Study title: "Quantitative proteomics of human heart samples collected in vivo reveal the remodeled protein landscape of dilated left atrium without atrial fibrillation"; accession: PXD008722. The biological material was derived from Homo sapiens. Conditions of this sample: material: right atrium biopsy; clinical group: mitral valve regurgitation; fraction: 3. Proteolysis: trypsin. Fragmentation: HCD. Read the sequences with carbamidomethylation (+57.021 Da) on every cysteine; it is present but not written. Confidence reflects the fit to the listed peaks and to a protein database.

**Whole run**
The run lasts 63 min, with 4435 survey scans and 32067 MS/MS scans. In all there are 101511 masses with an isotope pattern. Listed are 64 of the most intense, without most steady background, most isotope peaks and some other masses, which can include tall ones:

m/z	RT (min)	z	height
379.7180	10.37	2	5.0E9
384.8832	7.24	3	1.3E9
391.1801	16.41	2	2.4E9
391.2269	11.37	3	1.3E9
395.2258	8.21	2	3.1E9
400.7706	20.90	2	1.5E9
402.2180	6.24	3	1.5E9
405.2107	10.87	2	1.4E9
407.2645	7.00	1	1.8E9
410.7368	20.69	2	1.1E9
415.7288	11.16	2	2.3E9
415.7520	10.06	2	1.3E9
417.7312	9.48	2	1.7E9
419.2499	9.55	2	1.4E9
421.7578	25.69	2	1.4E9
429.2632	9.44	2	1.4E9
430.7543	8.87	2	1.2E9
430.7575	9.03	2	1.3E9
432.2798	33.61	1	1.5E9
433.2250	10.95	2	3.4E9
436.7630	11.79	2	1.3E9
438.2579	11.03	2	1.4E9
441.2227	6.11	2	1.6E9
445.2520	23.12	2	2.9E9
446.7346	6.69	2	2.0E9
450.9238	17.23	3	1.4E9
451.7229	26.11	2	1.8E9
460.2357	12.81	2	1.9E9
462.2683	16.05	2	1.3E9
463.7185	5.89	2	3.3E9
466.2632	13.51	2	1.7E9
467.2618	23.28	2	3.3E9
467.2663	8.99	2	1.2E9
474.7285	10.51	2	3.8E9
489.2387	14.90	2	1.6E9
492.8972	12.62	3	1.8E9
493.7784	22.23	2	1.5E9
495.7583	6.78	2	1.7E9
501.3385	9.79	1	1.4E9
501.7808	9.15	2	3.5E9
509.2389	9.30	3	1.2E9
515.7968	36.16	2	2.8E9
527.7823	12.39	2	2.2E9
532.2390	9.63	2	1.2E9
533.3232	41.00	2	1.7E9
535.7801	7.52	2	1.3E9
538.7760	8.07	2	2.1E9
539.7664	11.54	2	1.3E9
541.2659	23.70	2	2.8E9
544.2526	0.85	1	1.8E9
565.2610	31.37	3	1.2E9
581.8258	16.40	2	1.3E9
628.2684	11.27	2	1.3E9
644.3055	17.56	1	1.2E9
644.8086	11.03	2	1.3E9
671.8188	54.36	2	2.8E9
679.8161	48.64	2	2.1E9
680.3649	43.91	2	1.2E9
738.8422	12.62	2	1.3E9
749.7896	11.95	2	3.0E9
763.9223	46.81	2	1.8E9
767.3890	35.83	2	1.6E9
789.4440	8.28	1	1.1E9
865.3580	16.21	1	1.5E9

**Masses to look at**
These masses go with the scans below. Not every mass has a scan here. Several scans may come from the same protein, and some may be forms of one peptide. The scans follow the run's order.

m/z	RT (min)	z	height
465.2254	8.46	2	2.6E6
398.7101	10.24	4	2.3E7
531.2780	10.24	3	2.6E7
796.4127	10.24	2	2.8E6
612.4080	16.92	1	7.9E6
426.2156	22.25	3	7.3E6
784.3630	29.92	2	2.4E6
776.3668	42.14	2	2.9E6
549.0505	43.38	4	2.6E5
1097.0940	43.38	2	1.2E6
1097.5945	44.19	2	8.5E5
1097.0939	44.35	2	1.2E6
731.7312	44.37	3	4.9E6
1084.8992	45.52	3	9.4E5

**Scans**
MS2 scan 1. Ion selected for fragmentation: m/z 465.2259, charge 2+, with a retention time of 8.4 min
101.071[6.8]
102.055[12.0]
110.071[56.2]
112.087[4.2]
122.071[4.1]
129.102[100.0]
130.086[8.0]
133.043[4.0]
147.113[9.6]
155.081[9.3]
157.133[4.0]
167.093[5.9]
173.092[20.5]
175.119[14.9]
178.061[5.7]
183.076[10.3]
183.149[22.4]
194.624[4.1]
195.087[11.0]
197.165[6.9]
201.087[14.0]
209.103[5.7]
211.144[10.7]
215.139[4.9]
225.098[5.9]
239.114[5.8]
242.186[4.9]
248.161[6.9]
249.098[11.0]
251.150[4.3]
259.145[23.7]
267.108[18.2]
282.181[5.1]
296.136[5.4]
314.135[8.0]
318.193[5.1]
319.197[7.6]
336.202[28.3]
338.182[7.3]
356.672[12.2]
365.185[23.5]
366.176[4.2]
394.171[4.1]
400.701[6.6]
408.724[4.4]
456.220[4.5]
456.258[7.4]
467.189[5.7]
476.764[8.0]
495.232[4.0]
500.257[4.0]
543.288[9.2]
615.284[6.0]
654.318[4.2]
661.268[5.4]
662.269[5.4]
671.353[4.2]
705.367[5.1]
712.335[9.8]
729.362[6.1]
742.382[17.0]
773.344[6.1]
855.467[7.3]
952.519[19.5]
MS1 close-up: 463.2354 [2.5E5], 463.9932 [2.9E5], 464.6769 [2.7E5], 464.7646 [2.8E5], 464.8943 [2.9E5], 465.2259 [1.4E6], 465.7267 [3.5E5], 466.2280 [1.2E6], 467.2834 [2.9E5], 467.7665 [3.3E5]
Ranked matches:
1. [+42.0106]-SAPDEGRR: high, 95%
Source protein: Perilipin-4 (PLIN4, Q96Q06)
Peak annotations:
* 102.055 = a1
* 112.087 = imm(R-NH3)
* 173.092 = a2
* 175.119 = y1
* 183.076 = b2-H2O
* 201.087 = b2
* 259.145 = y4²⁺
* 356.672 = y6-NH3²⁺
* 365.185 = y6²⁺
* 400.701 = y7²⁺
* 456.220 = prec-H2O²⁺
* 500.257 = y4-NH3
* 615.284 = y5-NH3
* 712.335 = y6-NH3
* 729.362 = y6

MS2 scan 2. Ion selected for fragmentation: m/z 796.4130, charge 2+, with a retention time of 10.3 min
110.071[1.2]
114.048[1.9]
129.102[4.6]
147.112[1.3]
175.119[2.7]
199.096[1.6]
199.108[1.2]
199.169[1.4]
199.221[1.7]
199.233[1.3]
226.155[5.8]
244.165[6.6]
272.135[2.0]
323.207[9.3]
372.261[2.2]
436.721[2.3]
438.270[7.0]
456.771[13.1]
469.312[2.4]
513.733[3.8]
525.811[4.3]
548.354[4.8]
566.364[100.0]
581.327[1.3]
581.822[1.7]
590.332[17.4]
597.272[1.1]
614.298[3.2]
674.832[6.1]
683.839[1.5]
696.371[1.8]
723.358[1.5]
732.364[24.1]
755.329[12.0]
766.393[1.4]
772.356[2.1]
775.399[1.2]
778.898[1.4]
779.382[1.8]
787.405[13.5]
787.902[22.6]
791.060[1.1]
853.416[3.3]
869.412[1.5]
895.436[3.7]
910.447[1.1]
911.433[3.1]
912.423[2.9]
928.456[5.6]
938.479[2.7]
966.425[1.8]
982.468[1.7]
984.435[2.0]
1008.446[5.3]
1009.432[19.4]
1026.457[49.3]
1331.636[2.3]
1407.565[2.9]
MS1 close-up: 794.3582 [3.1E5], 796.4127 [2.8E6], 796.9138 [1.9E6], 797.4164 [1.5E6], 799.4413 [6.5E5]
Ranked matches:
1. [+42.0106]-SAPDEGRRDPPKPK: very high, 99%
Source protein: Perilipin-4 (PLIN4, Q96Q06)
Peak annotations:
* 129.102 = y1-H2O
* 147.112 = y1
* 226.155 = y2-H2O
* 244.165 = y2
* 272.135 = internal RD
* 323.207 = internal PPK
* 372.261 = y3
* 469.312 = y4
* 513.733 = b9²⁺
* 525.811 = y9²⁺
* 566.364 = y5
* 581.327 = y10-H2O²⁺
* 581.822 = y10-NH3²⁺
* 590.332 = y10²⁺
* 674.832 = b12²⁺
* 696.371 = y12²⁺
* 723.358 = b13²⁺
* 755.329 = b7
* 787.405 = prec-H2O²⁺
* 787.902 = prec-NH3²⁺
* 911.433 = b8
* 1008.446 = b9-H2O
* 1009.432 = b9-NH3
* 1026.457 = b9
* 1331.636 = b12-NH3

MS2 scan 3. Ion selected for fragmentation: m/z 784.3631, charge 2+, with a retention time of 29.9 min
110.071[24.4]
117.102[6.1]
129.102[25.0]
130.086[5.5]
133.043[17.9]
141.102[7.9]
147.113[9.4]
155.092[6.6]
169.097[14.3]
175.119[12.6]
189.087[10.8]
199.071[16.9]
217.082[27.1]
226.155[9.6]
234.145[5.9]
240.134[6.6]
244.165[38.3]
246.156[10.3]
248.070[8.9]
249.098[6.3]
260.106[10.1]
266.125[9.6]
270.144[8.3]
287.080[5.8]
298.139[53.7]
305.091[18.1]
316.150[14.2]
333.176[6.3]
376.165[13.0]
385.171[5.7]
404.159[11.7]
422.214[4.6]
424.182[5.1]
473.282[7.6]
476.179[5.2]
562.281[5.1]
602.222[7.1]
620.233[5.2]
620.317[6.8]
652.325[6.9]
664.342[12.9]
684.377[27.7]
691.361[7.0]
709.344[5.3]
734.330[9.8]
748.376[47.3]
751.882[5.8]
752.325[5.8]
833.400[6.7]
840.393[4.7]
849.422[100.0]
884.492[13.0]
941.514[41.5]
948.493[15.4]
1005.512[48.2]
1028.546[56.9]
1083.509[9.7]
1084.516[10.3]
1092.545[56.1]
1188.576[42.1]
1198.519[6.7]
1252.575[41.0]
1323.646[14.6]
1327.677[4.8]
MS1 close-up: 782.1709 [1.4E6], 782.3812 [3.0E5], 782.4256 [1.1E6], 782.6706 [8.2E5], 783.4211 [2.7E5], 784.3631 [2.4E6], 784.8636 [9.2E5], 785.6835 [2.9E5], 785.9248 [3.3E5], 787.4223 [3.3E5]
Ranked matches:
1. DTVCSGVTGAM[+15.9949]NLAR: very high, 99%
Source protein: Perilipin-4 (PLIN4, Q96Q06)
Peak annotations:
* 133.043 = imm(C(cam))
* 175.119 = y1
* 189.087 = a2
* 199.071 = b2-H2O
* 217.082 = b2
* 246.156 = y2
* 248.070 = internal CS
* 260.106 = internal VC
* 287.080 = internal CSG-H2O
* 298.139 = b3-H2O
* 305.091 = internal CSG
* 316.150 = b3
* 404.159 = internal VCSG
* 473.282 = y4
* 476.179 = b4
* 602.222 = b6-H2O
* 620.233 = b6
* 620.317 = y5
* 684.377 = y7-CH4SO
* 691.361 = y6
* 748.376 = y7
* 849.422 = y8
* 884.492 = y9-CH4SO
* 941.514 = y10-CH4SO
* 948.493 = y9
* 1005.512 = y10
* 1028.546 = y11-CH4SO
* 1092.545 = y11
* 1188.576 = y12-CH4SO
* 1252.575 = y12

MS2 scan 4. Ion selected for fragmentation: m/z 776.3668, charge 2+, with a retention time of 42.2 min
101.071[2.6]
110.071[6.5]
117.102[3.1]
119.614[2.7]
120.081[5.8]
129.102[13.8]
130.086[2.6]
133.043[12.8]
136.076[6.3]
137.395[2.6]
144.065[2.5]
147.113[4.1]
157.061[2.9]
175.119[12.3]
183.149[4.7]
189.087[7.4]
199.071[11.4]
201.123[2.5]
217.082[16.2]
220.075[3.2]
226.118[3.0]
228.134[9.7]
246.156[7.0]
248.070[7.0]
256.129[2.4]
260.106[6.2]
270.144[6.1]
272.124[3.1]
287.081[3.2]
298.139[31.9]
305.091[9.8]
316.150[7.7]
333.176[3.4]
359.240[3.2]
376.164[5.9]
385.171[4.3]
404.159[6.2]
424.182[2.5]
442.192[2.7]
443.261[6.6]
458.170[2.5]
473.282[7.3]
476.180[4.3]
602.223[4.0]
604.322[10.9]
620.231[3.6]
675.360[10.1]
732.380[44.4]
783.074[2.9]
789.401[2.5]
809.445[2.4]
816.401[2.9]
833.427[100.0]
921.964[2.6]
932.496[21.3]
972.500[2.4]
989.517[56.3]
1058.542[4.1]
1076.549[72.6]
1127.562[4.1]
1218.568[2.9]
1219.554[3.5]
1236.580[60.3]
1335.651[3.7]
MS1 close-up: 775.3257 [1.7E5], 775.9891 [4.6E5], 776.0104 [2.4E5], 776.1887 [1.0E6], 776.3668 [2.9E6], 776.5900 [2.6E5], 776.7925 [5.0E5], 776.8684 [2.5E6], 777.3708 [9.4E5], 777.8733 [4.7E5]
Relative to scan 3, the neutral mass is about 15.99 Da lighter. Recurring here: that scan's b2, b3, b4, b6, y1, y2 and y4. Moved by the same mass: that scan's y5 to 604.322, y6 to 675.360, y7 to 732.380, y8 to 833.427, y9 to 932.496.
Ranked matches:
1. DTVCSGVTGAMNLAR: very high, 99%
Source protein: Perilipin-4 (PLIN4, Q96Q06)
Peak annotations:
* 133.043 = imm(C(cam))
* 175.119 = y1
* 189.087 = a2
* 199.071 = b2-H2O
* 201.123 = internal TV
* 217.082 = b2
* 220.075 = internal CS-CO
* 228.134 = internal NL
* 246.156 = y2
* 248.070 = internal CS
* 260.106 = internal VC
* 287.081 = internal CSG-H2O
* 298.139 = b3-H2O
* 305.091 = internal CSG
* 316.150 = b3
* 359.240 = y3
* 404.159 = internal VCSG
* 458.170 = b4-H2O
* 473.282 = y4
* 476.180 = b4
* 602.223 = b6-H2O
* 604.322 = y5
* 620.231 = b6
* 675.360 = y6
* 732.380 = y7
* 816.401 = y8-NH3
* 833.427 = y8
* 932.496 = y9
* 972.500 = y10-NH3
* 989.517 = y10
* 1058.542 = y11-H2O
* 1076.549 = y11
* 1218.568 = y12-H2O
* 1219.554 = y12-NH3
* 1236.580 = y12
* 1335.651 = y13

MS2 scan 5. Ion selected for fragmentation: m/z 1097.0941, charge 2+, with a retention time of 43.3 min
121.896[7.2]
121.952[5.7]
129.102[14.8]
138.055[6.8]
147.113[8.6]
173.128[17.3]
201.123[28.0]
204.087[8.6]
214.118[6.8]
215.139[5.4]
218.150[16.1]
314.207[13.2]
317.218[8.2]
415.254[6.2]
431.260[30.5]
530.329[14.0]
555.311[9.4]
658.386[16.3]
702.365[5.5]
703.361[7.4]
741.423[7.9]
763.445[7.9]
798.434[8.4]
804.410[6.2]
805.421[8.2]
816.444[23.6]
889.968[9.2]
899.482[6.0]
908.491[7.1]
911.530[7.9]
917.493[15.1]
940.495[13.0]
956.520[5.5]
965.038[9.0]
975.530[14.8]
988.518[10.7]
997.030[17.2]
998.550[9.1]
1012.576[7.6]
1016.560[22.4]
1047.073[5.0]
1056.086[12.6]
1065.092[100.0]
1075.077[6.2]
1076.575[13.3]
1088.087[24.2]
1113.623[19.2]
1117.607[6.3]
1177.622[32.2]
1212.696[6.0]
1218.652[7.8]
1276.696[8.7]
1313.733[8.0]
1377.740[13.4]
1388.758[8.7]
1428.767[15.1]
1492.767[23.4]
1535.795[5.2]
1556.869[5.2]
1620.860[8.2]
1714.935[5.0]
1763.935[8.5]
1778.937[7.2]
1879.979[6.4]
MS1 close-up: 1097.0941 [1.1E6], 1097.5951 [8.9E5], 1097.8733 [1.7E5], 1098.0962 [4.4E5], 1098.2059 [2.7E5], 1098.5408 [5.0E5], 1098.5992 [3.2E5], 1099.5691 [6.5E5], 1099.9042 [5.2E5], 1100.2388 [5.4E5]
Ranked matches:
1. TVLTGTKDTVTTGLM[+15.9949]GAVNVAK: very high, 99%
Source protein: Perilipin-4 (PLIN4, Q96Q06)
Peak annotations:
* 129.102 = y1-H2O
* 147.113 = y1
* 173.128 = a2
* 201.123 = b2
* 214.118 = internal VN
* 215.139 = internal LT
* 218.150 = y2
* 314.207 = b3
* 317.218 = y3
* 415.254 = b4
* 431.260 = y4
* 530.329 = y5
* 555.311 = b6-H2O
* 658.386 = y7
* 741.423 = y8-CH4SO
* 798.434 = b8-H2O
* 805.421 = y8
* 816.444 = b8
* 889.968 = y18²⁺
* 899.482 = b9-H2O
* 908.491 = y19-CH4SO²⁺
* 911.530 = y10-CH4SO
* 917.493 = b9
* 940.495 = y19²⁺
* 965.038 = y20-CH4SO²⁺
* 975.530 = y10
* 988.518 = b20²⁺
* 997.030 = y20²⁺
* 998.550 = b10-H2O
* 1012.576 = y11-CH4SO
* 1016.560 = b10
* 1065.092 = prec-CH4SO²⁺
* 1076.575 = y11
* 1088.087 = prec-H2O²⁺
* 1113.623 = y12-CH4SO
* 1117.607 = b11
* 1177.622 = y12
* 1212.696 = y13-CH4SO
* 1218.652 = b12
* 1276.696 = y13
* 1313.733 = y14-CH4SO
* 1377.740 = y14
* 1388.758 = b14
* 1428.767 = y15-CH4SO
* 1492.767 = y15
* 1535.795 = b15
* 1556.869 = y16-CH4SO
* 1620.860 = y16
* 1714.935 = y18-CH4SO
* 1778.937 = y18
* 1879.979 = y19

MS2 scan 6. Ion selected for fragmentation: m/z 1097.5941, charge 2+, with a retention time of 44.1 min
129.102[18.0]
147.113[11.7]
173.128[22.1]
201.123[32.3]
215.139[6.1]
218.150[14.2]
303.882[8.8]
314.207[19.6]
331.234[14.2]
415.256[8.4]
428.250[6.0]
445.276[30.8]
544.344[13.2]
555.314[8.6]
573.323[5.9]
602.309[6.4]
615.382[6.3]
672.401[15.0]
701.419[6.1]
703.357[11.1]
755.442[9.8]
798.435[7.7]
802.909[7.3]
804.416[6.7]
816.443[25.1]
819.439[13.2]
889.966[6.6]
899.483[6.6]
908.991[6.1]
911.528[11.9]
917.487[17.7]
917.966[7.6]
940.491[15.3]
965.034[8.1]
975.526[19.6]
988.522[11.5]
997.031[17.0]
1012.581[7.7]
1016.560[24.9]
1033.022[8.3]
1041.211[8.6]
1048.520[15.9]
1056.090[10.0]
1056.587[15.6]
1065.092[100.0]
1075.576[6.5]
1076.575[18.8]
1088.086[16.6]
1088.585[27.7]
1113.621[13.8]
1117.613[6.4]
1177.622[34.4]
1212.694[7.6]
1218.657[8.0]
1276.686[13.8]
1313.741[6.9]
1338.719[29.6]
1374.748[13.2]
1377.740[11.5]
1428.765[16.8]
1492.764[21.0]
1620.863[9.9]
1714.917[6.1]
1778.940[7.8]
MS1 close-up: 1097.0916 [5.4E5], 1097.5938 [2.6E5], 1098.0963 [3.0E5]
Ranked matches:
1. TVLTGTKDTVTTGVM[+15.9949]GAVNLAK as its M+1 isotope: very high, 99%
Source protein: Perilipin-4 (PLIN4, Q96Q06)
Peak annotations:
* 129.102 = y1-H2O
* 147.113 = y1
* 173.128 = a2
* 201.123 = b2
* 215.139 = internal LT
* 218.150 = y2
* 314.207 = b3
* 331.234 = y3
* 415.256 = b4
* 428.250 = y4-NH3
* 445.276 = y4
* 544.344 = y5
* 555.314 = b6-H2O
* 573.323 = b6
* 615.382 = y6
* 672.401 = y7
* 701.419 = b7
* 755.442 = y8-CH4SO
* 798.435 = b8-H2O
* 816.443 = b8
* 819.439 = y8
* 889.966 = y18²⁺
* 899.483 = b9-H2O
* 911.528 = y10-CH4SO
* 917.487 = b9
* 940.491 = y19²⁺
* 965.034 = y20-CH4SO²⁺
* 975.526 = y10
* 988.522 = b20²⁺
* 997.031 = y20²⁺
* 1012.581 = y11-CH4SO
* 1016.560 = b10
* 1065.092 = prec-CH4SO²⁺
* 1076.575 = y11
* 1088.086 = prec-H2O²⁺
* 1088.585 = prec-NH3²⁺
* 1113.621 = y12-CH4SO
* 1117.613 = b11
* 1177.622 = y12
* 1212.694 = y13-CH4SO
* 1218.657 = b12
* 1276.686 = y13
* 1313.741 = y14-CH4SO
* 1374.748 = b14
* 1377.740 = y14
* 1428.765 = y15-CH4SO
* 1492.764 = y15
* 1620.863 = y16
* 1778.940 = y18

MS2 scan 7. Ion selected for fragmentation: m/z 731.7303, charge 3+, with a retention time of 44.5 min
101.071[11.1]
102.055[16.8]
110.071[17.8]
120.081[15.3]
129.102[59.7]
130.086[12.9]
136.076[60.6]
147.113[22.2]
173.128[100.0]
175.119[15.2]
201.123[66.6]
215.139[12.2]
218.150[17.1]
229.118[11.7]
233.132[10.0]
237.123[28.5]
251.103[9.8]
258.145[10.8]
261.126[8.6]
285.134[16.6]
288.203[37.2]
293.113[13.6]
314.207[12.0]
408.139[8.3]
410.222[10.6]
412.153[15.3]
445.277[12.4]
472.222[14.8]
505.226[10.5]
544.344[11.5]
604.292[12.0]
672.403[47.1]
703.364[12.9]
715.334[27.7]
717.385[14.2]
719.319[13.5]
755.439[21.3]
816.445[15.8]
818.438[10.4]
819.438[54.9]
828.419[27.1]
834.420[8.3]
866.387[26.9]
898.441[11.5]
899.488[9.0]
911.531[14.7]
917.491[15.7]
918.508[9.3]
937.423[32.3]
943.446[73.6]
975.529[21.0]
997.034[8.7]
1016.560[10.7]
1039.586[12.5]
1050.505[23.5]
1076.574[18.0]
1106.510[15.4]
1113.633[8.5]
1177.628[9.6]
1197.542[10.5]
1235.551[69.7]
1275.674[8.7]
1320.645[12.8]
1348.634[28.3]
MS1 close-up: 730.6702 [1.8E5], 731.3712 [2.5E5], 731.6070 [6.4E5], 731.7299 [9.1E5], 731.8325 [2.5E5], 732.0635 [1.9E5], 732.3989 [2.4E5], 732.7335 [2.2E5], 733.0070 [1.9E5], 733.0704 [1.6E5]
Ranked matches:
1. TVLTGTKDTVTTGVM[+15.9949]GAVNLAK: very high, 99%
Source protein: Perilipin-4 (PLIN4, Q96Q06)
Peak annotations:
* 129.102 = y1-H2O
* 130.086 = y1-NH3
* 147.113 = y1
* 173.128 = a2
* 201.123 = b2
* 218.150 = y2
* 258.145 = internal TGV
* 314.207 = b3
* 410.222 = y8²⁺
* 445.277 = y4
* 544.344 = y5
* 672.403 = y7
* 755.439 = y8-CH4SO
* 816.445 = b8
* 819.438 = y8
* 899.488 = b9-H2O
* 911.531 = y10-CH4SO
* 917.491 = b9
* 918.508 = y9
* 975.529 = y10
* 997.034 = y20²⁺
* 1016.560 = b10
* 1076.574 = y11
* 1177.628 = y12
* 1275.674 = b13

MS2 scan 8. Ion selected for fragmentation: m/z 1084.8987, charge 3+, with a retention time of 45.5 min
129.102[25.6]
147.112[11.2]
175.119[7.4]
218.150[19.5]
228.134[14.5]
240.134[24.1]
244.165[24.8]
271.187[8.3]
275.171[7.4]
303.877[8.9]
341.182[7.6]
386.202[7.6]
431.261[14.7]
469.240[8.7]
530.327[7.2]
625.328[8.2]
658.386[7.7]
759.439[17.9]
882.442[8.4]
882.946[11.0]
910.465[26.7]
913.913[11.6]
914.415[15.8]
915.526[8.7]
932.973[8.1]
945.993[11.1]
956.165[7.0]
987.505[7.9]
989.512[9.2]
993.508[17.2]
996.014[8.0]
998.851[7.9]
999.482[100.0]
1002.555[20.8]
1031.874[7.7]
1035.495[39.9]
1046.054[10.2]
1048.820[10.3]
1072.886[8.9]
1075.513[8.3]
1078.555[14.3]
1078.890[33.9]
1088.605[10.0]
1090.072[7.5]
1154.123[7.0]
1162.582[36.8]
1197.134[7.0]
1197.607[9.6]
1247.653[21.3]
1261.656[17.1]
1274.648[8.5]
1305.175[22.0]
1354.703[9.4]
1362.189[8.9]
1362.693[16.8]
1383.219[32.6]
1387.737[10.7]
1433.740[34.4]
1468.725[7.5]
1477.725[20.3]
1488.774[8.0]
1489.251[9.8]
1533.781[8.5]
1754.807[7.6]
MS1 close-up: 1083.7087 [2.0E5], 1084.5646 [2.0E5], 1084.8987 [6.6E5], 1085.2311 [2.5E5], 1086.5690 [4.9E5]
Ranked matches:
1. GTVQTGVDTSKTVLTGTKDTVCSGVTGAVNVAK as its M+1 isotope: very high, 99%
Source protein: Perilipin-4 (PLIN4, Q96Q06)
Peak annotations:
* 129.102 = y1-H2O
* 147.112 = y1
* 218.150 = y2
* 228.134 = internal VQ
* 240.134 = b3-H2O
* 386.202 = b4
* 431.261 = y4
* 469.240 = b5-H2O
* 530.327 = y5
* 625.328 = b7-H2O
* 658.386 = y7
* 759.439 = y8
* 882.442 = y18²⁺
* 882.946 = y18²⁺ isotope
* 915.526 = y10
* 932.973 = y19²⁺
* 987.505 = b20-NH3²⁺
* 989.512 = y20²⁺
* 996.014 = b20²⁺
* 998.851 = y30³⁺
* 1002.555 = y11
* 1031.874 = y31³⁺
* 1078.555 = prec-H2O³⁺
* 1078.890 = prec-NH3³⁺
* 1162.582 = y12
* 1197.134 = y24²⁺
* 1197.607 = b24²⁺
* 1247.653 = y25²⁺
* 1261.656 = y13
* 1274.648 = b13
* 1305.175 = y26²⁺
* 1354.703 = y27²⁺
* 1362.693 = y14
* 1383.219 = y28²⁺
* 1387.737 = b14
* 1433.740 = y29²⁺
* 1477.725 = y15
* 1488.774 = b15
* 1489.251 = y30-NH3²⁺

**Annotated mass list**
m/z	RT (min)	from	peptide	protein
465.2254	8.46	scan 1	[+42.0106]-SAPDEGRR	PLIN4
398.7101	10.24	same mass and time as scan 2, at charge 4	[+42.0106]-SAPDEGRRDPPKPK	PLIN4
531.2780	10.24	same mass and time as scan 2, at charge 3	[+42.0106]-SAPDEGRRDPPKPK	PLIN4
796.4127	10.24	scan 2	[+42.0106]-SAPDEGRRDPPKPK	PLIN4
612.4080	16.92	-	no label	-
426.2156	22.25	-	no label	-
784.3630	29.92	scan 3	DTVCSGVTGAM[+15.9949]NLAR	PLIN4
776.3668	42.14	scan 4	DTVCSGVTGAMNLAR	PLIN4
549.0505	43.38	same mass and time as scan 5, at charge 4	TVLTGTKDTVTTGLM[+15.9949]GAVNVAK	PLIN4
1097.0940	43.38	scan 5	TVLTGTKDTVTTGLM[+15.9949]GAVNVAK	PLIN4
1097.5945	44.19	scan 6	TVLTGTKDTVTTGVM[+15.9949]GAVNLAK as its M+1 isotope	PLIN4
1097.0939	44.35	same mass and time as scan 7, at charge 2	TVLTGTKDTVTTGVM[+15.9949]GAVNLAK	PLIN4
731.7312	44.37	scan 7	TVLTGTKDTVTTGVM[+15.9949]GAVNLAK	PLIN4
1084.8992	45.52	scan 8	GTVQTGVDTSKTVLTGTKDTVCSGVTGAVNVAK as its M+1 isotope	PLIN4

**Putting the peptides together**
- Scans 1, 2, 3, 4, 5, 6, 7 and 8: 6 peptides of Perilipin-4 (PLIN4, Q96Q06). These scans cover residues 2-15, 196-217, 434-448, 691-712 and 911-943 of its 1371 residues.